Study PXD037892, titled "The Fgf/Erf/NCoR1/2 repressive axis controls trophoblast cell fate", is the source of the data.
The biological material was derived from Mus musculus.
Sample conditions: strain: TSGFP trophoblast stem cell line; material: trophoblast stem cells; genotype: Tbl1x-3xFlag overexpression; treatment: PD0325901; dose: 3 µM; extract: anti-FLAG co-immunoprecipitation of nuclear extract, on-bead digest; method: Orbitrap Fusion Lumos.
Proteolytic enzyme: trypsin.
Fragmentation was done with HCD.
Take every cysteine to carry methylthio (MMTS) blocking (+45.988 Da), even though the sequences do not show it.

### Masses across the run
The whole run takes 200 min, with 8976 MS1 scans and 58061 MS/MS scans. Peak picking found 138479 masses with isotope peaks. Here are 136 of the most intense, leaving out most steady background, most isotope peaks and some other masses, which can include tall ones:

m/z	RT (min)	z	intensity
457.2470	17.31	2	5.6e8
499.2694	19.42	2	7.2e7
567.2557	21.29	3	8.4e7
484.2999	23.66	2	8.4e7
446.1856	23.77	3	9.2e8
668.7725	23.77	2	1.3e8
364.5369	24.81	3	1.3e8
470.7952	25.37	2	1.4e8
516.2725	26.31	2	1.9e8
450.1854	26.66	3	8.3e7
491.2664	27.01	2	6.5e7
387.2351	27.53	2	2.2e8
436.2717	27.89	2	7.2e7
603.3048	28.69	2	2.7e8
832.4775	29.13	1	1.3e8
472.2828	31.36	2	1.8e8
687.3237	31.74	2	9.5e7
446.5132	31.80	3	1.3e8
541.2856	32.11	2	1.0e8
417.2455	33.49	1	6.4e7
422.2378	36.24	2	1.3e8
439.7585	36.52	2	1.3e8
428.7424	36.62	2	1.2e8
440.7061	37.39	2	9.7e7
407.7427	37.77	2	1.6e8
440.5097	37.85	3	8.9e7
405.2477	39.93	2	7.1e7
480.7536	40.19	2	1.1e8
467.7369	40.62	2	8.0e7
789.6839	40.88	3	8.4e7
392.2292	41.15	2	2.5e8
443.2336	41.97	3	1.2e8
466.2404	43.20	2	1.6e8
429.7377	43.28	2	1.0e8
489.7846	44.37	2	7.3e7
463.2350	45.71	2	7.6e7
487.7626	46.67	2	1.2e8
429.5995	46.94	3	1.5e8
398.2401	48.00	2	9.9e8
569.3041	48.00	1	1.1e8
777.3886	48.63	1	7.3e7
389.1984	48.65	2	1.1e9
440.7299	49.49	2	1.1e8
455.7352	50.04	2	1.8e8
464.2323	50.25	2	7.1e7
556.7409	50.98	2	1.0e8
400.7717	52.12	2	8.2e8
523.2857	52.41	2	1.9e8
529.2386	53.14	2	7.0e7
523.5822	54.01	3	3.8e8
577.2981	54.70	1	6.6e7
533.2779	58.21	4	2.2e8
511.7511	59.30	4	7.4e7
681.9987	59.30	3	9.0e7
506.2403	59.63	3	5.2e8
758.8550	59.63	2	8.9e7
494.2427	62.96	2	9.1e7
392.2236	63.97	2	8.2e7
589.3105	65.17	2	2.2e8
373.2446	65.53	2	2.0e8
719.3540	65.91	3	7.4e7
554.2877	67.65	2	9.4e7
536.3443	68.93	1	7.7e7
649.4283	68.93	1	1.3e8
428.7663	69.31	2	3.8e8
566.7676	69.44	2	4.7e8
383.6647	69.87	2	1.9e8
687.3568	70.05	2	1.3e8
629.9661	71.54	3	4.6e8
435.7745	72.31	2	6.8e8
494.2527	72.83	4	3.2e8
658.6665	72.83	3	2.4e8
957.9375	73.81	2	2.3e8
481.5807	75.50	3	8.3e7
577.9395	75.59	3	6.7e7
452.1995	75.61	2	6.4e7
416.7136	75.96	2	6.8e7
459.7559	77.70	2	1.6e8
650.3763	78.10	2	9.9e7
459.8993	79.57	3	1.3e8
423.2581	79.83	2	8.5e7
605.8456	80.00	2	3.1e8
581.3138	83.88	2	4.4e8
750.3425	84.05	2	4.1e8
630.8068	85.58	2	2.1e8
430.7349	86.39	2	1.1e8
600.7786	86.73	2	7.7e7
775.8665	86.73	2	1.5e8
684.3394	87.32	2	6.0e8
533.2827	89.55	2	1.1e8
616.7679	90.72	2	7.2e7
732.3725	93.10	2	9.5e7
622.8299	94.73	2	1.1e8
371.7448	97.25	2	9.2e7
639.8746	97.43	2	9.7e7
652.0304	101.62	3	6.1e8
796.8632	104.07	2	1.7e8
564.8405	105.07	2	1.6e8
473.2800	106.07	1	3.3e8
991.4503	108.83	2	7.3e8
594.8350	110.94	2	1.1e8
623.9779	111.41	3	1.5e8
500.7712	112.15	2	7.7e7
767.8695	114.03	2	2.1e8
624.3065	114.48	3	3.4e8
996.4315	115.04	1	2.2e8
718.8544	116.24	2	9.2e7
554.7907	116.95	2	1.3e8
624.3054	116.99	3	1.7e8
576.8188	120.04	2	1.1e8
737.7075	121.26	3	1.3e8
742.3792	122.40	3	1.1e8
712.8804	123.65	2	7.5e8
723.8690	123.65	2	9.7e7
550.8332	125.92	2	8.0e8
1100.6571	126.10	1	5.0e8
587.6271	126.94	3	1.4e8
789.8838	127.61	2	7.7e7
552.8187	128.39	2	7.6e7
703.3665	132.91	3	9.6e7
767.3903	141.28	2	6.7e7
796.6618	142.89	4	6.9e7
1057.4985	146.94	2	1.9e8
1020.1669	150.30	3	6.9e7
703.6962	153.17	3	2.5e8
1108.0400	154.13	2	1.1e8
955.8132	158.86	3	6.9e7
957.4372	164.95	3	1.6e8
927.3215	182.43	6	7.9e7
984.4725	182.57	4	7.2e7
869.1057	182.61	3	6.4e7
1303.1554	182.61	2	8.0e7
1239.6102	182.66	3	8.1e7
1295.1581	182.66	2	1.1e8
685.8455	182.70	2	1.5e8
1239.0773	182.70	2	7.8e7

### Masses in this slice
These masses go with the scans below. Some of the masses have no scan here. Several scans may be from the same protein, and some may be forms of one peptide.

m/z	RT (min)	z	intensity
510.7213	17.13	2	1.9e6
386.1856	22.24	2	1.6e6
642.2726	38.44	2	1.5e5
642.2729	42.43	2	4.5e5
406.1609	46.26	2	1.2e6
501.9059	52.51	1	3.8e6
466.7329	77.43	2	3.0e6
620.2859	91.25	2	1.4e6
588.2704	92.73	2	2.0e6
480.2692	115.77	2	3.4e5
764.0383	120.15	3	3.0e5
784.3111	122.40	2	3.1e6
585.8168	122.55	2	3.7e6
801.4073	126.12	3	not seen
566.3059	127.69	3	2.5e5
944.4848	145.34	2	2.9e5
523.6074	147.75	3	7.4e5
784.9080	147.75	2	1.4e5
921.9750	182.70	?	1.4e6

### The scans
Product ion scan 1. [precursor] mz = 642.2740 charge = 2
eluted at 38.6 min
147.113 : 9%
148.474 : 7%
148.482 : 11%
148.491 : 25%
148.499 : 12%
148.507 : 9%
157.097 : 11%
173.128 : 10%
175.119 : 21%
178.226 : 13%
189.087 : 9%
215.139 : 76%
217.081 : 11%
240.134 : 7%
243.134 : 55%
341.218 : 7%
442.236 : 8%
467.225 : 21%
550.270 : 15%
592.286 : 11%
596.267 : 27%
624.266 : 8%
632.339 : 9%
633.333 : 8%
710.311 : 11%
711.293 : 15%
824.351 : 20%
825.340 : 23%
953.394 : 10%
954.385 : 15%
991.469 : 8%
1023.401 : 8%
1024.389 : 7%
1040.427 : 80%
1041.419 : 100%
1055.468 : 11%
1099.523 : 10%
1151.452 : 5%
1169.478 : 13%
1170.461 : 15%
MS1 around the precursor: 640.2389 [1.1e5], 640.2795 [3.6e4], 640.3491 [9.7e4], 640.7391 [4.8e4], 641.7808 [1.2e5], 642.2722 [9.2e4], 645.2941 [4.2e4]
Ranking: {"LESENN(deam)EYER": 0.70, "LESEN(deam)NEYER": 0.25}
Source protein: Pre-mRNA-processing factor 6 (Prpf6, Q91YR7)
What each peak is under the best match:
147.113 : 9% <unknown>
148.474 : 7% <unknown>
148.482 : 11% <unknown>
148.491 : 25% <unknown>
148.499 : 12% <unknown>
148.507 : 9% <unknown>
157.097 : 11% <unknown>
173.128 : 10% <unknown>
175.119 : 21% <y(1)>
178.226 : 13% <unknown>
189.087 : 9% <ES-CO internal>
215.139 : 76% <a(2)>
217.081 : 11% <ES internal>
240.134 : 7% <unknown>
243.134 : 55% <b(2)>
341.218 : 7% <unknown>
442.236 : 8% <unknown>
467.225 : 21% <y(3)>
550.270 : 15% <unknown>
592.286 : 11% <unknown>
596.267 : 27% <y(4)>
624.266 : 8% <unknown>
632.339 : 9% <unknown>
633.333 : 8% <unknown>
710.311 : 11% <unknown>
711.293 : 15% <y(5)>
824.351 : 20% <unknown>
825.340 : 23% <y(6)>
953.394 : 10% <unknown>
954.385 : 15% <y(7)>
991.469 : 8% <unknown>
1023.401 : 8% <y(8)-H2O>
1024.389 : 7% <y(8)-NH3>
1040.427 : 80% <unknown>
1041.419 : 100% <y(8)>
1055.468 : 11% <unknown>
1099.523 : 10% <unknown>
1151.452 : 5% <unknown>
1169.478 : 13% <unknown>
1170.461 : 15% <y(9)>

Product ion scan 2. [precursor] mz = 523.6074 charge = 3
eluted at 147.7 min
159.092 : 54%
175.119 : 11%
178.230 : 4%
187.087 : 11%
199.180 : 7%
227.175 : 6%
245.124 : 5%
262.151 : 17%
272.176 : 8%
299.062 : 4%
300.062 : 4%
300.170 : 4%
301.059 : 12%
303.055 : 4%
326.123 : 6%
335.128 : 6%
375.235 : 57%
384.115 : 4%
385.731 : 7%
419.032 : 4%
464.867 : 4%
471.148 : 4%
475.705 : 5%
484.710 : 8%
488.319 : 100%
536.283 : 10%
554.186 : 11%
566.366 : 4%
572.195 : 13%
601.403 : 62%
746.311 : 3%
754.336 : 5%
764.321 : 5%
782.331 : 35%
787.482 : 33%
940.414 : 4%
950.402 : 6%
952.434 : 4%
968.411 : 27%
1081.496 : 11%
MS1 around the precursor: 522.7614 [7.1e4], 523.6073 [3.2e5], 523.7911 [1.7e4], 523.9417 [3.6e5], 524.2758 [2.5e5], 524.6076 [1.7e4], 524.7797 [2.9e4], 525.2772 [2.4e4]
Ranking: {"CPHSTPLWLLLSR": 0.99}
Source protein: Pre-mRNA-processing factor 6 (Prpf6, Q91YR7)
What each peak is:
159.092 : 54% <imm(W)>
175.119 : 11% <y(1)>
178.230 : 4% <unknown>
187.087 : 11% <unknown>
199.180 : 7% <LL-CO internal>
227.175 : 6% <LL internal>
245.124 : 5% <y(2)-NH3>
262.151 : 17% <y(2)>
272.176 : 8% <LW-CO internal>
299.062 : 4% <unknown>
300.062 : 4% <unknown>
300.170 : 4% <LW internal>
301.059 : 12% <unknown>
303.055 : 4% <unknown>
326.123 : 6% <b(6)-H2O 2+>
335.128 : 6% <b(6) 2+>
375.235 : 57% <y(3)>
384.115 : 4% <b(3)>
385.731 : 7% <y(6)-NH3 2+>
419.032 : 4% <unknown>
464.867 : 4% <unknown>
471.148 : 4% <b(4)>
475.705 : 5% <b(8)-H2O 2+>
484.710 : 8% <b(8) 2+>
488.319 : 100% <y(4)>
536.283 : 10% <unknown>
554.186 : 11% <b(5)-H2O>
566.366 : 4% <unknown>
572.195 : 13% <b(5)>
601.403 : 62% <y(5)>
746.311 : 3% <unknown>
754.336 : 5% <a(7)>
764.321 : 5% <b(7)-H2O>
782.331 : 35% <b(7)>
787.482 : 33% <y(6)>
940.414 : 4% <a(8)>
950.402 : 6% <b(8)-H2O>
952.434 : 4% <unknown>
968.411 : 27% <b(8)>
1081.496 : 11% <b(9)>

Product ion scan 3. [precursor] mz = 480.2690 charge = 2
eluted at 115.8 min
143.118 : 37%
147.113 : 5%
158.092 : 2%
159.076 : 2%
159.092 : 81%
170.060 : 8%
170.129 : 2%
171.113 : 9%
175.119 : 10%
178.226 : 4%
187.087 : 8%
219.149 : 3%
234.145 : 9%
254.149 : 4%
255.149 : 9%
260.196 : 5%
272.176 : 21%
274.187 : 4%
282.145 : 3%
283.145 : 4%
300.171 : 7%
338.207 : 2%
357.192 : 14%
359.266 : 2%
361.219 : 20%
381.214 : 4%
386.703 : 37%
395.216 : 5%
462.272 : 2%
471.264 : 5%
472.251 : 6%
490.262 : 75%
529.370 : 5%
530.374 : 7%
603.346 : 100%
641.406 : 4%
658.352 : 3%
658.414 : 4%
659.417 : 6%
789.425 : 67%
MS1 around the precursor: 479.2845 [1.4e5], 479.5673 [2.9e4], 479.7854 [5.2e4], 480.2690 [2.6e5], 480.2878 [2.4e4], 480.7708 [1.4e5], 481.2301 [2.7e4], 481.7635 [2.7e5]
Ranking: {"GLWLESVR": 0.99}
Source protein: Pre-mRNA-processing factor 6 (Prpf6, Q91YR7)
What each peak is:
143.118 : 37% <a(2)>
147.113 : 5% <unknown>
158.092 : 2% <y(1)-NH3>
159.076 : 2% <unknown>
159.092 : 81% <imm(W)>
170.060 : 8% <unknown>
170.129 : 2% <unknown>
171.113 : 9% <b(2)>
175.119 : 10% <y(1)>
178.226 : 4% <unknown>
187.087 : 8% <unknown>
219.149 : 3% <unknown>
234.145 : 9% <unknown>
254.149 : 4% <unknown>
255.149 : 9% <unknown>
260.196 : 5% <unknown>
272.176 : 21% <LW-CO internal>
274.187 : 4% <y(2)>
282.145 : 3% <unknown>
283.145 : 4% <unknown>
300.171 : 7% <LW internal>
338.207 : 2% <unknown>
357.192 : 14% <b(3)>
359.266 : 2% <unknown>
361.219 : 20% <y(3)>
381.214 : 4% <unknown>
386.703 : 37% <y(6)-NH3 2+>
395.216 : 5% <y(6) 2+>
462.272 : 2% <unknown>
471.264 : 5% <precursor-H2O 2+>
472.251 : 6% <y(4)-H2O>
490.262 : 75% <y(4)>
529.370 : 5% <unknown>
530.374 : 7% <unknown>
603.346 : 100% <y(5)>
641.406 : 4% <unknown>
658.352 : 3% <unknown>
658.414 : 4% <unknown>
659.417 : 6% <unknown>
789.425 : 67% <y(6)>

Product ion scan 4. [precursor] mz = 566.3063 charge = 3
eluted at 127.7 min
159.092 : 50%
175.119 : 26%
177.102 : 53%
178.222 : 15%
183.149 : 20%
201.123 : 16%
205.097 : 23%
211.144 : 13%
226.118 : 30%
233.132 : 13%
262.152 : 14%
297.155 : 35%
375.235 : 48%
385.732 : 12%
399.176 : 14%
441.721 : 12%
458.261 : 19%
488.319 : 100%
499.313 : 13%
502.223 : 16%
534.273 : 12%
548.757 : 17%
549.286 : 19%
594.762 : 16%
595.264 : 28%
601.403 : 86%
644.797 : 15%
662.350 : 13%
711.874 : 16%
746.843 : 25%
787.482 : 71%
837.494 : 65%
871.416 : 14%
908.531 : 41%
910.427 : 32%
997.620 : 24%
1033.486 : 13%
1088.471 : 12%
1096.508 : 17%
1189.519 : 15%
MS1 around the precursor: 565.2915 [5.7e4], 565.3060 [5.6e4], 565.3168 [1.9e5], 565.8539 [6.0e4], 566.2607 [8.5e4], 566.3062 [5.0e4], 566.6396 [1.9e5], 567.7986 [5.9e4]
Against scan 2, the neutral mass is about 128.10 Da heavier. Shared peaks include that scan's y(1), y(2), y(3), y(4), y(5) and y(6). Moved by the same mass, divided by the ion's charge: that scan's b(6) 2+ to 399.18 (b(7) 2+ here), b(7) to 910.43 (b(8) here), b(8) to 1096.51 (b(9) here), b(8) 2+ to 548.76 (b(9) 2+ here).
Ranking: {"KCPHSTPLWLLLSR": 0.99}
Source protein: Pre-mRNA-processing factor 6 (Prpf6, Q91YR7)
What each peak is:
159.092 : 50% <imm(W)>
175.119 : 26% <y(1)>
177.102 : 53% <unknown>
178.222 : 15% <unknown>
183.149 : 20% <PL-CO internal>
201.123 : 16% <LS internal>
205.097 : 23% <unknown>
211.144 : 13% <PL internal>
226.118 : 30% <unknown>
233.132 : 13% <unknown>
262.152 : 14% <y(2)>
297.155 : 35% <unknown>
375.235 : 48% <y(3)>
385.732 : 12% <y(6)-NH3 2+>
399.176 : 14% <b(7) 2+>
441.721 : 12% <unknown>
458.261 : 19% <unknown>
488.319 : 100% <y(4)>
499.313 : 13% <y(8) 2+>
502.223 : 16% <unknown>
534.273 : 12% <unknown>
548.757 : 17% <b(9) 2+>
549.286 : 19% <unknown>
594.762 : 16% <unknown>
595.264 : 28% <unknown>
601.403 : 86% <y(5)>
644.797 : 15% <unknown>
662.350 : 13% <unknown>
711.874 : 16% <unknown>
746.843 : 25% <unknown>
787.482 : 71% <y(6)>
837.494 : 65% <unknown>
871.416 : 14% <unknown>
908.531 : 41% <unknown>
910.427 : 32% <b(8)>
997.620 : 24% <y(8)>
1033.486 : 13% <unknown>
1088.471 : 12% <unknown>
1096.508 : 17% <b(9)>
1189.519 : 15% <unknown>

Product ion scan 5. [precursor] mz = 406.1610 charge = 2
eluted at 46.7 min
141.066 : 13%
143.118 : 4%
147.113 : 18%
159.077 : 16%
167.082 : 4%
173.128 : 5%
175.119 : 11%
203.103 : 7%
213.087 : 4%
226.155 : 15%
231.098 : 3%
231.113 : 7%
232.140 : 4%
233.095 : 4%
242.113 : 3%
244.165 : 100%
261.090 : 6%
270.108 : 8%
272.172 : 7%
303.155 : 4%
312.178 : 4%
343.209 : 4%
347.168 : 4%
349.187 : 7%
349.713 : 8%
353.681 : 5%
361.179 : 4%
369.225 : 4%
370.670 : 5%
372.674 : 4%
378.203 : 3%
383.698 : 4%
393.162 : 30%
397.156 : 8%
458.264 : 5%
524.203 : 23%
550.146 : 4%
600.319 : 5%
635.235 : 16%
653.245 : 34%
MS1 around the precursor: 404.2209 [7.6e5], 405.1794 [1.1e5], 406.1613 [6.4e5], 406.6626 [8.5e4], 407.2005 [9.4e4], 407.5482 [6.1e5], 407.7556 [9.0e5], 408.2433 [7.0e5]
Ranking: {"GTEMCPK": 0.99}
Source protein: Pre-mRNA-processing factor 6 (Prpf6, Q91YR7)
What each peak is:
141.066 : 13% <b(2)-H2O>
143.118 : 4% <unknown>
147.113 : 18% <y(1)>
159.077 : 16% <b(2)>
167.082 : 4% <unknown>
173.128 : 5% <unknown>
175.119 : 11% <unknown>
203.103 : 7% <TE-CO internal>
213.087 : 4% <TE-H2O internal>
226.155 : 15% <y(2)-H2O>
231.098 : 3% <TE internal>
231.113 : 7% <unknown>
232.140 : 4% <unknown>
233.095 : 4% <EM-CO internal>
242.113 : 3% <unknown>
244.165 : 100% <y(2)>
261.090 : 6% <EM internal>
270.108 : 8% <b(3)-H2O>
272.172 : 7% <unknown>
303.155 : 4% <unknown>
312.178 : 4% <unknown>
343.209 : 4% <unknown>
347.168 : 4% <unknown>
349.187 : 7% <unknown>
349.713 : 8% <unknown>
353.681 : 5% <unknown>
361.179 : 4% <unknown>
369.225 : 4% <unknown>
370.670 : 5% <unknown>
372.674 : 4% <unknown>
378.203 : 3% <unknown>
383.698 : 4% <unknown>
393.162 : 30% <y(3)>
397.156 : 8% <precursor-H2O 2+>
458.264 : 5% <unknown>
524.203 : 23% <y(4)>
550.146 : 4% <b(5)-H2O>
600.319 : 5% <unknown>
635.235 : 16% <y(5)-H2O>
653.245 : 34% <y(5)>

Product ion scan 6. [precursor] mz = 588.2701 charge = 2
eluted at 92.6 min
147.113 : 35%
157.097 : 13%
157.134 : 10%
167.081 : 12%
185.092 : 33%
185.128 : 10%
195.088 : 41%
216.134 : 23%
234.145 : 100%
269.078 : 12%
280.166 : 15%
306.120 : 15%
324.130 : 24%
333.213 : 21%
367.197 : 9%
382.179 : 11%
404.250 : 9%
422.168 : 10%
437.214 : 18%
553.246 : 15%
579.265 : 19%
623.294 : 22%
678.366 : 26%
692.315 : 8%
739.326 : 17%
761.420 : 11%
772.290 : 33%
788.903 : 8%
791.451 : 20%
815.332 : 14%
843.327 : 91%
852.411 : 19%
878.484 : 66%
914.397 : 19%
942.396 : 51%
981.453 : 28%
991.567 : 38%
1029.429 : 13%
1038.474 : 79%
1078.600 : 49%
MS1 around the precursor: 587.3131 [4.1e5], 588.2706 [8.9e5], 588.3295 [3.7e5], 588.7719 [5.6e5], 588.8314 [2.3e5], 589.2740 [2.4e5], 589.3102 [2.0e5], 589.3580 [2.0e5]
Ranking: {"HGELWCAVSK": 0.99}
Source protein: Pre-mRNA-processing factor 6 (Prpf6, Q91YR7)
What each peak is:
147.113 : 35% <y(1)>
157.097 : 13% <unknown>
157.134 : 10% <unknown>
167.081 : 12% <unknown>
185.092 : 33% <unknown>
185.128 : 10% <unknown>
195.088 : 41% <b(2)>
216.134 : 23% <y(2)-H2O>
234.145 : 100% <y(2)>
269.078 : 12% <unknown>
280.166 : 15% <unknown>
306.120 : 15% <b(3)-H2O>
324.130 : 24% <b(3)>
333.213 : 21% <y(3)>
367.197 : 9% <unknown>
382.179 : 11% <unknown>
404.250 : 9% <y(4)>
422.168 : 10% <b(7) 2+>
437.214 : 18% <b(4)>
553.246 : 15% <y(5)>
579.265 : 19% <precursor-H2O 2+>
623.294 : 22% <b(5)>
678.366 : 26% <unknown>
692.315 : 8% <unknown>
739.326 : 17% <y(6)>
761.420 : 11% <unknown>
772.290 : 33% <b(6)>
788.903 : 8% <unknown>
791.451 : 20% <unknown>
815.332 : 14% <a(7)>
843.327 : 91% <b(7)>
852.411 : 19% <y(7)>
878.484 : 66% <unknown>
914.397 : 19% <a(8)>
942.396 : 51% <b(8)>
981.453 : 28% <y(8)>
991.567 : 38% <unknown>
1029.429 : 13% <b(9)>
1038.474 : 79% <y(9)>
1078.600 : 49% <unknown>

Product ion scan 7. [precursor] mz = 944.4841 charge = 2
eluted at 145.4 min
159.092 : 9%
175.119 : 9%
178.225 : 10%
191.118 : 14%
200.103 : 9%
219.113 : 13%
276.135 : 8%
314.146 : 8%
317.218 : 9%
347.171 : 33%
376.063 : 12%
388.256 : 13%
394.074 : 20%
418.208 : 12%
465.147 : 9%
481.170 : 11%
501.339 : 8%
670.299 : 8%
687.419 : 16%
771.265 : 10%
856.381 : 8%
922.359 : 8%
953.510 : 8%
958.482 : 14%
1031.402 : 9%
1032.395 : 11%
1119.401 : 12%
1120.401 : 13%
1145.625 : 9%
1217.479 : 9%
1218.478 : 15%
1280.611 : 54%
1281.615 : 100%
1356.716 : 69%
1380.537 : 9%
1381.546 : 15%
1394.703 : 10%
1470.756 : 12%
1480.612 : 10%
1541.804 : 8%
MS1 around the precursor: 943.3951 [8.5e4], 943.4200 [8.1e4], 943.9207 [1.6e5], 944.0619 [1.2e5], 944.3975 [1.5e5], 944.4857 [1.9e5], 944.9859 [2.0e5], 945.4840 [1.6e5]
Ranking: {"AFQANPNSEEIWLAAVK": 0.99}
Source protein: Pre-mRNA-processing factor 6 (Prpf6, Q91YR7)
What each peak is:
159.092 : 9% <imm(W)>
175.119 : 9% <unknown>
178.225 : 10% <unknown>
191.118 : 14% <a(2)>
200.103 : 9% <unknown>
219.113 : 13% <b(2)>
276.135 : 8% <unknown>
314.146 : 8% <QAN internal>
317.218 : 9% <y(3)>
347.171 : 33% <b(3)>
376.063 : 12% <unknown>
388.256 : 13% <y(4)>
394.074 : 20% <unknown>
418.208 : 12% <b(4)>
465.147 : 9% <unknown>
481.170 : 11% <unknown>
501.339 : 8% <y(5)>
670.299 : 8% <unknown>
687.419 : 16% <y(6)>
771.265 : 10% <unknown>
856.381 : 8% <unknown>
922.359 : 8% <unknown>
953.510 : 8% <unknown>
958.482 : 14% <unknown>
1031.402 : 9% <unknown>
1032.395 : 11% <unknown>
1119.401 : 12% <unknown>
1120.401 : 13% <unknown>
1145.625 : 9% <y(10)>
1217.479 : 9% <unknown>
1218.478 : 15% <unknown>
1280.611 : 54% <unknown>
1281.615 : 100% <unknown>
1356.716 : 69% <y(12)>
1380.537 : 9% <unknown>
1381.546 : 15% <unknown>
1394.703 : 10% <unknown>
1470.756 : 12% <y(13)>
1480.612 : 10% <unknown>
1541.804 : 8% <y(14)>

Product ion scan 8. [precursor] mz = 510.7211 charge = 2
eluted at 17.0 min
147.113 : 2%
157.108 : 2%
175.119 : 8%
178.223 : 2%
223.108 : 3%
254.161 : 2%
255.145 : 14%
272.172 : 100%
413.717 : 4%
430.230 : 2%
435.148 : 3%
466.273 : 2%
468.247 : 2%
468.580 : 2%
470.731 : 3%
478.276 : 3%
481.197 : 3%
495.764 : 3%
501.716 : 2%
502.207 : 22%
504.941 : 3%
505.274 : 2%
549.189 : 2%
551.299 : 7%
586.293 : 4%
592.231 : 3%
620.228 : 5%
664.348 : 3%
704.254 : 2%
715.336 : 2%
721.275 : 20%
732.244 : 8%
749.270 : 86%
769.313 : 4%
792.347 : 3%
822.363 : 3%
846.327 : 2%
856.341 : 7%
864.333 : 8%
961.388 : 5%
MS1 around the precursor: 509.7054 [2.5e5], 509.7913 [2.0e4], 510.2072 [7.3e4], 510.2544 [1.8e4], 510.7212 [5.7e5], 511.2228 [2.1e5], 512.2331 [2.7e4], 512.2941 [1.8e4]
Ranking: {"RCENAEPR": 0.99}
Source protein: Pre-mRNA-processing factor 6 (Prpf6, Q91YR7)
What each peak is:
147.113 : 2% <unknown>
157.108 : 2% <y(1)-H2O>
175.119 : 8% <y(1)>
178.223 : 2% <unknown>
223.108 : 3% <unknown>
254.161 : 2% <y(2)-H2O>
255.145 : 14% <y(2)-NH3>
272.172 : 100% <y(2)>
413.717 : 4% <unknown>
430.230 : 2% <unknown>
435.148 : 3% <b(3)>
466.273 : 2% <unknown>
468.247 : 2% <unknown>
468.580 : 2% <unknown>
470.731 : 3% <unknown>
478.276 : 3% <unknown>
481.197 : 3% <unknown>
495.764 : 3% <unknown>
501.716 : 2% <precursor-H2O 2+>
502.207 : 22% <precursor-NH3 2+>
504.941 : 3% <unknown>
505.274 : 2% <unknown>
549.189 : 2% <b(4)>
551.299 : 7% <unknown>
586.293 : 4% <y(5)>
592.231 : 3% <a(5)>
620.228 : 5% <b(5)>
664.348 : 3% <unknown>
704.254 : 2% <unknown>
715.336 : 2% <y(6)>
721.275 : 20% <a(6)>
732.244 : 8% <b(6)-NH3>
749.270 : 86% <b(6)>
769.313 : 4% <unknown>
792.347 : 3% <unknown>
822.363 : 3% <unknown>
846.327 : 2% <b(7)>
856.341 : 7% <unknown>
864.333 : 8% <y(7)>
961.388 : 5% <unknown>

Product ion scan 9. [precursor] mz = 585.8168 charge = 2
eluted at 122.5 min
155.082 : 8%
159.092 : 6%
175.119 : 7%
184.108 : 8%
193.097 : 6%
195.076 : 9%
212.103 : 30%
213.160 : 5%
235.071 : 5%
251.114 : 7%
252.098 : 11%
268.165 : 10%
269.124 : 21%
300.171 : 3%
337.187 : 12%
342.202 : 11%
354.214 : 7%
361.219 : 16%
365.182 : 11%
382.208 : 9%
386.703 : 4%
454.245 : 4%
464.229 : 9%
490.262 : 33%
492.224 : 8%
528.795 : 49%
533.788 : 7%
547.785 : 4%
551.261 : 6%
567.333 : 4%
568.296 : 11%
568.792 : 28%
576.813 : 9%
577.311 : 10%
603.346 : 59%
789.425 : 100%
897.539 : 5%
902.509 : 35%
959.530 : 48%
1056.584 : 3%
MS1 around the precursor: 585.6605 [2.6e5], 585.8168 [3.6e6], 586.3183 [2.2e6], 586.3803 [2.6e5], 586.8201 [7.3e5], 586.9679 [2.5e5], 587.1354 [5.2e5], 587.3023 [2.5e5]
Relative to scan 3, this peptide measures about 211.10 Da heavier. The peaks in common include scan 3's y(1), y(3), y(4), y(5) and y(6). Shifted by that mass: scan 3's b(2) to 382.21 (b(4) here).
Ranking: {"NPGLWLESVR": 0.99}
Source protein: Pre-mRNA-processing factor 6 (Prpf6, Q91YR7)
What each peak is:
155.082 : 8% <PG internal>
159.092 : 6% <imm(W)>
175.119 : 7% <y(1)>
184.108 : 8% <a(2)>
193.097 : 6% <unknown>
195.076 : 9% <b(2)-NH3>
212.103 : 30% <b(2)>
213.160 : 5% <unknown>
235.071 : 5% <unknown>
251.114 : 7% <b(3)-H2O>
252.098 : 11% <b(3)-NH3>
268.165 : 10% <PGL internal>
269.124 : 21% <b(3)>
300.171 : 3% <LW internal>
337.187 : 12% <unknown>
342.202 : 11% <unknown>
354.214 : 7% <a(4)>
361.219 : 16% <y(3)>
365.182 : 11% <b(4)-NH3>
382.208 : 9% <b(4)>
386.703 : 4% <y(6)-NH3 2+>
454.245 : 4% <PGLW internal>
464.229 : 9% <unknown>
490.262 : 33% <y(4)>
492.224 : 8% <unknown>
528.795 : 49% <y(9) 2+>
533.788 : 7% <unknown>
547.785 : 4% <unknown>
551.261 : 6% <b(5)-NH3>
567.333 : 4% <PGLWL internal>
568.296 : 11% <unknown>
568.792 : 28% <unknown>
576.813 : 9% <precursor-H2O 2+>
577.311 : 10% <precursor-H2O 2+ iso1>
603.346 : 59% <y(5)>
789.425 : 100% <y(6)>
897.539 : 5% <unknown>
902.509 : 35% <y(7)>
959.530 : 48% <y(8)>
1056.584 : 3% <y(9)>

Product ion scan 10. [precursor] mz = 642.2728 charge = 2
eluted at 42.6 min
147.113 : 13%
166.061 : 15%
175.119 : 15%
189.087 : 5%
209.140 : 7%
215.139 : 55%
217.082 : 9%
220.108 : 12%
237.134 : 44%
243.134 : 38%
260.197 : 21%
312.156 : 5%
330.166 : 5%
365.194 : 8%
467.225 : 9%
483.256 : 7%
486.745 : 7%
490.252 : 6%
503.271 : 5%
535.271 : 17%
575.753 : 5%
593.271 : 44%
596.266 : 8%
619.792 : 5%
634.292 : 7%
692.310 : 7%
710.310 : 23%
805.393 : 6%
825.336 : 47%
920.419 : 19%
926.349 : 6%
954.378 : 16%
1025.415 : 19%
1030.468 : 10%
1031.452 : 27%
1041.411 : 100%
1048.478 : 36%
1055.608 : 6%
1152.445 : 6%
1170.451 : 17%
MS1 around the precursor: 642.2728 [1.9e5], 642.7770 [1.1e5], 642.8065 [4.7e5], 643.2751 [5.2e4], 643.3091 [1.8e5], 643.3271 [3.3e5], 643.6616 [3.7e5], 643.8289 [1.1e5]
Ranking: {"LESEN(deam)NEYER": 0.98}
Source protein: Pre-mRNA-processing factor 6 (Prpf6, Q91YR7)
What each peak is:
147.113 : 13% <unknown>
166.061 : 15% <unknown>
175.119 : 15% <y(1)>
189.087 : 5% <ES-CO internal>
209.140 : 7% <unknown>
215.139 : 55% <a(2)>
217.082 : 9% <ES internal>
220.108 : 12% <unknown>
237.134 : 44% <unknown>
243.134 : 38% <b(2)>
260.197 : 21% <unknown>
312.156 : 5% <b(3)-H2O>
330.166 : 5% <b(3)>
365.194 : 8% <unknown>
467.225 : 9% <y(3)>
483.256 : 7% <unknown>
486.745 : 7% <unknown>
490.252 : 6% <unknown>
503.271 : 5% <unknown>
535.271 : 17% <unknown>
575.753 : 5% <unknown>
593.271 : 44% <unknown>
596.266 : 8% <y(4)>
619.792 : 5% <unknown>
634.292 : 7% <unknown>
692.310 : 7% <unknown>
710.310 : 23% <y(5)>
805.393 : 6% <unknown>
825.336 : 47% <y(6)>
920.419 : 19% <unknown>
926.349 : 6% <unknown>
954.378 : 16% <y(7)>
1025.415 : 19% <unknown>
1030.468 : 10% <unknown>
1031.452 : 27% <unknown>
1041.411 : 100% <y(8)>
1048.478 : 36% <unknown>
1055.608 : 6% <unknown>
1152.445 : 6% <y(9)-H2O>
1170.451 : 17% <y(9)>

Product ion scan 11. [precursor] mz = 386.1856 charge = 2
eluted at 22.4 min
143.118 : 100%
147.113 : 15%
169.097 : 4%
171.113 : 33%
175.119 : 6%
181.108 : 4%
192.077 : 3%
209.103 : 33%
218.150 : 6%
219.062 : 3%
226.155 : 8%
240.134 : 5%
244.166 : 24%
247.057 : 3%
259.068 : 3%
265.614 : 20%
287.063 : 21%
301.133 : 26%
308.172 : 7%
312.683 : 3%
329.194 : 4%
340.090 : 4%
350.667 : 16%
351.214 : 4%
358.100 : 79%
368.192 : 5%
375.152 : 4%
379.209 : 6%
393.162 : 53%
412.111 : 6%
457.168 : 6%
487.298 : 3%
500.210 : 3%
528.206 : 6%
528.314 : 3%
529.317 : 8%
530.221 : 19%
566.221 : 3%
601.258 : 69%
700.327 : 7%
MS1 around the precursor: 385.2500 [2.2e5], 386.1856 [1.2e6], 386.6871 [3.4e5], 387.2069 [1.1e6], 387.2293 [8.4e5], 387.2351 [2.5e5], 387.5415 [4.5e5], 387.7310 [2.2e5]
Ranking: {"AVAHCPK": 0.99}
Source protein: Pre-mRNA-processing factor 6 (Prpf6, Q91YR7)
What each peak is:
143.118 : 100% <a(2)>
147.113 : 15% <y(1)>
169.097 : 4% <unknown>
171.113 : 33% <b(2)>
175.119 : 6% <unknown>
181.108 : 4% <AH-CO internal>
192.077 : 3% <unknown>
209.103 : 33% <AH internal>
218.150 : 6% <unknown>
219.062 : 3% <CP-CO internal>
226.155 : 8% <y(2)-H2O>
240.134 : 5% <unknown>
244.166 : 24% <y(2)>
247.057 : 3% <CP internal>
259.068 : 3% <HC-CO internal>
265.614 : 20% <y(4) 2+>
287.063 : 21% <HC internal>
301.133 : 26% <y(5) 2+>
308.172 : 7% <VAH internal>
312.683 : 3% <unknown>
329.194 : 4% <unknown>
340.090 : 4% <unknown>
350.667 : 16% <y(6) 2+>
351.214 : 4% <a(4)>
358.100 : 79% <AHC internal>
368.192 : 5% <unknown>
375.152 : 4% <y(3)-H2O>
379.209 : 6% <b(4)>
393.162 : 53% <y(3)>
412.111 : 6% <unknown>
457.168 : 6% <VAHC internal>
487.298 : 3% <unknown>
500.210 : 3% <a(5)>
528.206 : 6% <b(5)>
528.314 : 3% <unknown>
529.317 : 8% <unknown>
530.221 : 19% <y(4)>
566.221 : 3% <unknown>
601.258 : 69% <y(5)>
700.327 : 7% <y(6)>

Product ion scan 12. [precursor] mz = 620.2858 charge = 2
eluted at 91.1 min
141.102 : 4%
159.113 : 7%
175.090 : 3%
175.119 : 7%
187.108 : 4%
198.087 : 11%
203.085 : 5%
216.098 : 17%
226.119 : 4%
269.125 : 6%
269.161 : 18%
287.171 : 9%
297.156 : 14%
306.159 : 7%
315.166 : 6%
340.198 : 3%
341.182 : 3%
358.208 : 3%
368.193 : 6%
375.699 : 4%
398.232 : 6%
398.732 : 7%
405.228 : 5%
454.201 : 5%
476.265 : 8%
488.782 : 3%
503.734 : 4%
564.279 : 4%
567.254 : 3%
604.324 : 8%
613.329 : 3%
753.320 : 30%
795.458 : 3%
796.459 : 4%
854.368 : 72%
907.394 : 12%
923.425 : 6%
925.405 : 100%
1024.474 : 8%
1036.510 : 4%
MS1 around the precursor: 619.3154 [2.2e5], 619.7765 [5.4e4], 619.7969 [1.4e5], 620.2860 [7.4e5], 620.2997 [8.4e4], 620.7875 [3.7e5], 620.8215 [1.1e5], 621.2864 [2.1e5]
Ranking: {"AGSVATCQAVMR": 0.99}
Source protein: Pre-mRNA-processing factor 6 (Prpf6, Q91YR7)
What each peak is:
141.102 : 4% <unknown>
159.113 : 7% <SV-CO internal>
175.090 : 3% <unknown>
175.119 : 7% <y(1)>
187.108 : 4% <SV internal>
198.087 : 11% <b(3)-H2O>
203.085 : 5% <unknown>
216.098 : 17% <b(3)>
226.119 : 4% <unknown>
269.125 : 6% <unknown>
269.161 : 18% <unknown>
287.171 : 9% <a(4)>
297.156 : 14% <b(4)-H2O>
306.159 : 7% <y(2)>
315.166 : 6% <b(4)>
340.198 : 3% <unknown>
341.182 : 3% <unknown>
358.208 : 3% <unknown>
368.193 : 6% <b(5)-H2O>
375.699 : 4% <unknown>
398.232 : 6% <unknown>
398.732 : 7% <unknown>
405.228 : 5% <y(3)>
454.201 : 5% <y(8)-H2O 2+>
476.265 : 8% <y(4)>
488.782 : 3% <unknown>
503.734 : 4% <y(9)-H2O 2+>
564.279 : 4% <unknown>
567.254 : 3% <unknown>
604.324 : 8% <y(5)>
613.329 : 3% <unknown>
753.320 : 30% <y(6)>
795.458 : 3% <unknown>
796.459 : 4% <unknown>
854.368 : 72% <y(7)>
907.394 : 12% <y(8)-H2O>
923.425 : 6% <unknown>
925.405 : 100% <y(8)>
1024.474 : 8% <y(9)>
1036.510 : 4% <unknown>

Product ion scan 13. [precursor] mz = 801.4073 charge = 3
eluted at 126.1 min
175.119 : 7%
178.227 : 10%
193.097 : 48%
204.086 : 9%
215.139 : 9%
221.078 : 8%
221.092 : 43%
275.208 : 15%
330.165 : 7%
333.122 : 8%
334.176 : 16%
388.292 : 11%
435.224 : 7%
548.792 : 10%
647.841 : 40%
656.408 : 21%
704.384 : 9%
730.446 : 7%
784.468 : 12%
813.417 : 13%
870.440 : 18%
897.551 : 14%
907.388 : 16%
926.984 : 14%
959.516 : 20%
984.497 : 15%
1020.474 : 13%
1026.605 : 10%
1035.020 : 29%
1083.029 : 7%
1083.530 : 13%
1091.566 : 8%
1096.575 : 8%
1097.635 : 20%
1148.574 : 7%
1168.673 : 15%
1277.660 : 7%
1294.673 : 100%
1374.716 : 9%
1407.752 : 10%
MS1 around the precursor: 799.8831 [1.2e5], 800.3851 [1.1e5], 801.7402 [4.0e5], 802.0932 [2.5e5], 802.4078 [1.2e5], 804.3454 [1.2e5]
Ranking: {"GYLTDLNSMIPTHGGDINDIKK": 0.99}
Source protein: Pre-mRNA-processing factor 6 (Prpf6, Q91YR7)
What each peak is:
175.119 : 7% <unknown>
178.227 : 10% <unknown>
193.097 : 48% <a(2)>
204.086 : 9% <unknown>
215.139 : 9% <LT internal>
221.078 : 8% <unknown>
221.092 : 43% <b(2)>
275.208 : 15% <y(2)>
330.165 : 7% <LTD internal>
333.122 : 8% <NSM internal>
334.176 : 16% <b(3)>
388.292 : 11% <y(3)>
435.224 : 7% <b(4)>
548.792 : 10% <y(10) 2+>
647.841 : 40% <y(12) 2+>
656.408 : 21% <unknown>
704.384 : 9% <y(13) 2+>
730.446 : 7% <y(6)>
784.468 : 12% <unknown>
813.417 : 13% <y(15) 2+>
870.440 : 18% <y(16) 2+>
897.551 : 14% <unknown>
907.388 : 16% <unknown>
926.984 : 14% <y(17) 2+>
959.516 : 20% <y(9)>
984.497 : 15% <y(18) 2+>
1020.474 : 13% <unknown>
1026.605 : 10% <unknown>
1035.020 : 29% <y(19) 2+>
1083.029 : 7% <unknown>
1083.530 : 13% <unknown>
1091.566 : 8% <y(20) 2+>
1096.575 : 8% <y(10)>
1097.635 : 20% <unknown>
1148.574 : 7% <unknown>
1168.673 : 15% <unknown>
1277.660 : 7% <y(12)-NH3>
1294.673 : 100% <y(12)>
1374.716 : 9% <unknown>
1407.752 : 10% <y(13)>

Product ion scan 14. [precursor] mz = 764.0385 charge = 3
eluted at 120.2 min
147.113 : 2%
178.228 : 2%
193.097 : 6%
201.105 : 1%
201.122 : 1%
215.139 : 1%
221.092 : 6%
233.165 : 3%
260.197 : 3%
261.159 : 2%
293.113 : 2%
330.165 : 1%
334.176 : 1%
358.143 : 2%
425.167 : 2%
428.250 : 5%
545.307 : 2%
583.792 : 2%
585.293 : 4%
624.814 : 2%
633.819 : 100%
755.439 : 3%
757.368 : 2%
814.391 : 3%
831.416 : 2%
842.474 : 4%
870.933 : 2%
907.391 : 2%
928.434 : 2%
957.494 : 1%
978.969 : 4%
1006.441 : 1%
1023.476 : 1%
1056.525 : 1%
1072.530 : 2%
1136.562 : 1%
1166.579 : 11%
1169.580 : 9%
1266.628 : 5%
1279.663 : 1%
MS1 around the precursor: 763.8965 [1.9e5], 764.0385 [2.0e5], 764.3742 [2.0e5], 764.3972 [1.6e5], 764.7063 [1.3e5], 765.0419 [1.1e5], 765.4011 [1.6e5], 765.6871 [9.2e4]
Against scan 13, the neutral mass is about 112.11 Da lighter. The peaks in common include scan 13's b(2) and b(3). Moved by the same mass, divided by the ion's charge: scan 13's y(15) 2+ to 757.37 (y(14) 2+ here), y(16) 2+ to 814.39 (y(15) 2+ here), y(17) 2+ to 870.93 (y(16) 2+ here), y(19) 2+ to 978.97 (y(18) 2+ here).
Ranking: {"GYLTDLNSM(ox)IPTHGGDINDIK": 0.99}
Source protein: Pre-mRNA-processing factor 6 (Prpf6, Q91YR7)
What each peak is:
147.113 : 2% <y(1)>
178.228 : 2% <unknown>
193.097 : 6% <a(2)>
201.105 : 1% <unknown>
201.122 : 1% <unknown>
215.139 : 1% <unknown>
221.092 : 6% <b(2)>
233.165 : 3% <unknown>
260.197 : 3% <y(2)>
261.159 : 2% <unknown>
293.113 : 2% <unknown>
330.165 : 1% <LTD internal>
334.176 : 1% <b(3)>
358.143 : 2% <unknown>
425.167 : 2% <unknown>
428.250 : 5% <unknown>
545.307 : 2% <unknown>
583.792 : 2% <y(11) 2+>
585.293 : 4% <unknown>
624.814 : 2% <unknown>
633.819 : 100% <unknown>
755.439 : 3% <unknown>
757.368 : 2% <y(14) 2+>
814.391 : 3% <y(15) 2+>
831.416 : 2% <y(8)>
842.474 : 4% <unknown>
870.933 : 2% <y(16) 2+>
907.391 : 2% <unknown>
928.434 : 2% <unknown>
957.494 : 1% <unknown>
978.969 : 4% <y(18) 2+>
1006.441 : 1% <unknown>
1023.476 : 1% <unknown>
1056.525 : 1% <unknown>
1072.530 : 2% <unknown>
1136.562 : 1% <unknown>
1166.579 : 11% <y(11)>
1169.580 : 9% <unknown>
1266.628 : 5% <unknown>
1279.663 : 1% <y(12)>

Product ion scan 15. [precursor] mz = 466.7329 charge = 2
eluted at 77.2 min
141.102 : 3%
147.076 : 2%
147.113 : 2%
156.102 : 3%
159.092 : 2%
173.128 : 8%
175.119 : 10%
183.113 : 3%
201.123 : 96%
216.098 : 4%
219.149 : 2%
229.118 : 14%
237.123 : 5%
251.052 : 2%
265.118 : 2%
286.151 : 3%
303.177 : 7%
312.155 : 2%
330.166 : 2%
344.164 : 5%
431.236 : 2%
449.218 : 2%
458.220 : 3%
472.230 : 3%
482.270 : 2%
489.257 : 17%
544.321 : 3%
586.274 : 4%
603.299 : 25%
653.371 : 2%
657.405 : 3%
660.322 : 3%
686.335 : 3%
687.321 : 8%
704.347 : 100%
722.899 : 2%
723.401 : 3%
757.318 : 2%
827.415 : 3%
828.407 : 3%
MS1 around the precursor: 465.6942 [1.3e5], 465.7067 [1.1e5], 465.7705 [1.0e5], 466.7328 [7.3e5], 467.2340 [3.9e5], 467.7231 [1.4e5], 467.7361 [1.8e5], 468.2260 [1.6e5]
Ranking: {"DITNWQR": 0.99}
Source protein: Pre-mRNA-processing factor 6 (Prpf6, Q91YR7)
What each peak is:
141.102 : 3% <unknown>
147.076 : 2% <unknown>
147.113 : 2% <unknown>
156.102 : 3% <unknown>
159.092 : 2% <imm(W)>
173.128 : 8% <unknown>
175.119 : 10% <y(1)>
183.113 : 3% <unknown>
201.123 : 96% <a(2)>
216.098 : 4% <TN internal>
219.149 : 2% <unknown>
229.118 : 14% <b(2)>
237.123 : 5% <unknown>
251.052 : 2% <unknown>
265.118 : 2% <unknown>
286.151 : 3% <y(2)-NH3>
303.177 : 7% <y(2)>
312.155 : 2% <b(3)-H2O>
330.166 : 2% <b(3)>
344.164 : 5% <y(5)-NH3 2+>
431.236 : 2% <unknown>
449.218 : 2% <unknown>
458.220 : 3% <precursor-NH3 2+>
472.230 : 3% <y(3)-NH3>
482.270 : 2% <unknown>
489.257 : 17% <y(3)>
544.321 : 3% <unknown>
586.274 : 4% <y(4)-NH3>
603.299 : 25% <y(4)>
653.371 : 2% <unknown>
657.405 : 3% <unknown>
660.322 : 3% <unknown>
686.335 : 3% <y(5)-H2O>
687.321 : 8% <y(5)-NH3>
704.347 : 100% <y(5)>
722.899 : 2% <unknown>
723.401 : 3% <unknown>
757.318 : 2% <unknown>
827.415 : 3% <unknown>
828.407 : 3% <unknown>

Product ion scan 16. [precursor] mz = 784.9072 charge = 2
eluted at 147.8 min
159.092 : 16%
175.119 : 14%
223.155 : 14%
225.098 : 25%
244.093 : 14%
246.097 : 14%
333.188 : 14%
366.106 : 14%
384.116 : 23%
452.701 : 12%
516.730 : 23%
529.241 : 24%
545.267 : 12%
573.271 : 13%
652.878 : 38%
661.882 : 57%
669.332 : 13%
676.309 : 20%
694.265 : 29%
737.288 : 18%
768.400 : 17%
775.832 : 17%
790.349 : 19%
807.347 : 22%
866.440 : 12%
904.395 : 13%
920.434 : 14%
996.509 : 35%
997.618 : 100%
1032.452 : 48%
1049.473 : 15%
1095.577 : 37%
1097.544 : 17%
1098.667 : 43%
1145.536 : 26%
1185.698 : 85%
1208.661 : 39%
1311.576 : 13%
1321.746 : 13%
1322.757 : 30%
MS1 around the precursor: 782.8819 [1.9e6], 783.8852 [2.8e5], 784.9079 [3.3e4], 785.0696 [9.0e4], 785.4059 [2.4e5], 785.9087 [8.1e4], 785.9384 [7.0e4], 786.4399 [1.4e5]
Ranking: {"CPHSTPLWLLLSR": 0.90}
Source protein: Pre-mRNA-processing factor 6 (Prpf6, Q91YR7)
What each peak is:
159.092 : 16% <imm(W)>
175.119 : 14% <y(1)>
223.155 : 14% <unknown>
225.098 : 25% <HS internal>
244.093 : 14% <unknown>
246.097 : 14% <unknown>
333.188 : 14% <unknown>
366.106 : 14% <b(3)-H2O>
384.116 : 23% <b(3)>
452.701 : 12% <unknown>
516.730 : 23% <unknown>
529.241 : 24% <unknown>
545.267 : 12% <unknown>
573.271 : 13% <unknown>
652.878 : 38% <y(11)-H2O 2+>
661.882 : 57% <y(11) 2+>
669.332 : 13% <unknown>
676.309 : 20% <unknown>
694.265 : 29% <unknown>
737.288 : 18% <unknown>
768.400 : 17% <unknown>
775.832 : 17% <unknown>
790.349 : 19% <unknown>
807.347 : 22% <unknown>
866.440 : 12% <unknown>
904.395 : 13% <unknown>
920.434 : 14% <unknown>
996.509 : 35% <unknown>
997.618 : 100% <y(8)>
1032.452 : 48% <unknown>
1049.473 : 15% <unknown>
1095.577 : 37% <unknown>
1097.544 : 17% <unknown>
1098.667 : 43% <y(9)>
1145.536 : 26% <unknown>
1185.698 : 85% <y(10)>
1208.661 : 39% <unknown>
1311.576 : 13% <unknown>
1321.746 : 13% <unknown>
1322.757 : 30% <y(11)>
Another precursor seems to contribute: HIDYFNNQIIVDLVEQQHK [z=3] - b(4) 529.24, y(5) 669.33, b(5) 676.31, y(6) 768.40, b(6) 790.35, b(7) 904.40, y(8) 996.51, b(8) 1032.45, y(9) 1095.58, b(9) 1145.54, y(10) 1208.66, y(11) 1321.75

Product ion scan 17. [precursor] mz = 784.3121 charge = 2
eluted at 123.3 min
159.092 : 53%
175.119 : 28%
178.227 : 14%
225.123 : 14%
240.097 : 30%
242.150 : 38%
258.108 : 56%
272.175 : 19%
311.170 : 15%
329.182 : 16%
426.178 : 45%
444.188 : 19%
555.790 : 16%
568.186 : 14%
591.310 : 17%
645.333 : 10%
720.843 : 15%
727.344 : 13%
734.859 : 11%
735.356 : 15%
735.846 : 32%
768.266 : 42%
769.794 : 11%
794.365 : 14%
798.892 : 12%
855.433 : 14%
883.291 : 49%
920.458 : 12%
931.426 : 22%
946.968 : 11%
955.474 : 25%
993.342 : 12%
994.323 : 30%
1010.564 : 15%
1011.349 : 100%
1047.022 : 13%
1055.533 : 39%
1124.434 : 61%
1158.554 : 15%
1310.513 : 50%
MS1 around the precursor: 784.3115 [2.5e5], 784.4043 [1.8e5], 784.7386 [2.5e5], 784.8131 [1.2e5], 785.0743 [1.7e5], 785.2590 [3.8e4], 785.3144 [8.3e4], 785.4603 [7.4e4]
Ranking: {"EQWIQDAEECDR": 0.99}
Source protein: Pre-mRNA-processing factor 6 (Prpf6, Q91YR7)
What each peak is:
159.092 : 53% <imm(W)>
175.119 : 28% <y(1)>
178.227 : 14% <unknown>
225.123 : 14% <unknown>
240.097 : 30% <b(2)-H2O>
242.150 : 38% <IQ internal>
258.108 : 56% <b(2)>
272.175 : 19% <unknown>
311.170 : 15% <unknown>
329.182 : 16% <unknown>
426.178 : 45% <b(3)-H2O>
444.188 : 19% <b(3)>
555.790 : 16% <unknown>
568.186 : 14% <y(4)>
591.310 : 17% <unknown>
645.333 : 10% <unknown>
720.843 : 15% <unknown>
727.344 : 13% <unknown>
734.859 : 11% <unknown>
735.356 : 15% <unknown>
735.846 : 32% <unknown>
768.266 : 42% <y(6)>
769.794 : 11% <unknown>
794.365 : 14% <unknown>
798.892 : 12% <unknown>
855.433 : 14% <unknown>
883.291 : 49% <y(7)>
920.458 : 12% <unknown>
931.426 : 22% <unknown>
946.968 : 11% <unknown>
955.474 : 25% <unknown>
993.342 : 12% <y(8)-H2O>
994.323 : 30% <y(8)-NH3>
1010.564 : 15% <unknown>
1011.349 : 100% <y(8)>
1047.022 : 13% <unknown>
1055.533 : 39% <unknown>
1124.434 : 61% <y(9)>
1158.554 : 15% <unknown>
1310.513 : 50% <y(10)>

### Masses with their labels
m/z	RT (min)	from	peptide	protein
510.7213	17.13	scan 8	RCENAEPR	Prpf6
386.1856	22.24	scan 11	AVAHCPK	Prpf6
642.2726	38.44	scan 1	LESENN(deam)EYER (site uncertain)	Prpf6
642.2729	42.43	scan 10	LESEN(deam)NEYER	Prpf6
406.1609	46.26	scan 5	GTEMCPK	Prpf6
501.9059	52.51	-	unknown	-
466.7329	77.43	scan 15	DITNWQR	Prpf6
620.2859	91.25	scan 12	AGSVATCQAVMR	Prpf6
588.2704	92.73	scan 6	HGELWCAVSK	Prpf6
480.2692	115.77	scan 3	GLWLESVR	Prpf6
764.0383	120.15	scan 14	GYLTDLNSM(ox)IPTHGGDINDIK	Prpf6
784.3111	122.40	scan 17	EQWIQDAEECDR	Prpf6
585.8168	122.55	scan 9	NPGLWLESVR	Prpf6
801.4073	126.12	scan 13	GYLTDLNSMIPTHGGDINDIKK	Prpf6
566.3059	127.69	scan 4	KCPHSTPLWLLLSR	Prpf6
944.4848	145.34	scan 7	AFQANPNSEEIWLAAVK	Prpf6
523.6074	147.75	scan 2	CPHSTPLWLLLSR	Prpf6
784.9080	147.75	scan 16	CPHSTPLWLLLSR	Prpf6
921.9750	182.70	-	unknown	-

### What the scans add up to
- Scans 1, 2, 3, 4, 5, 6, 7, 8, 9, 10, 11, 12, 13, 14, 15, 16 and 17: 15 peptides of Pre-mRNA-processing factor 6 (Prpf6, Q91YR7). These scans cover residues 272-293, 335-341, 504-527, 600-606, 634-660, 738-751, 776-785 and 900-924 of its 941 residues.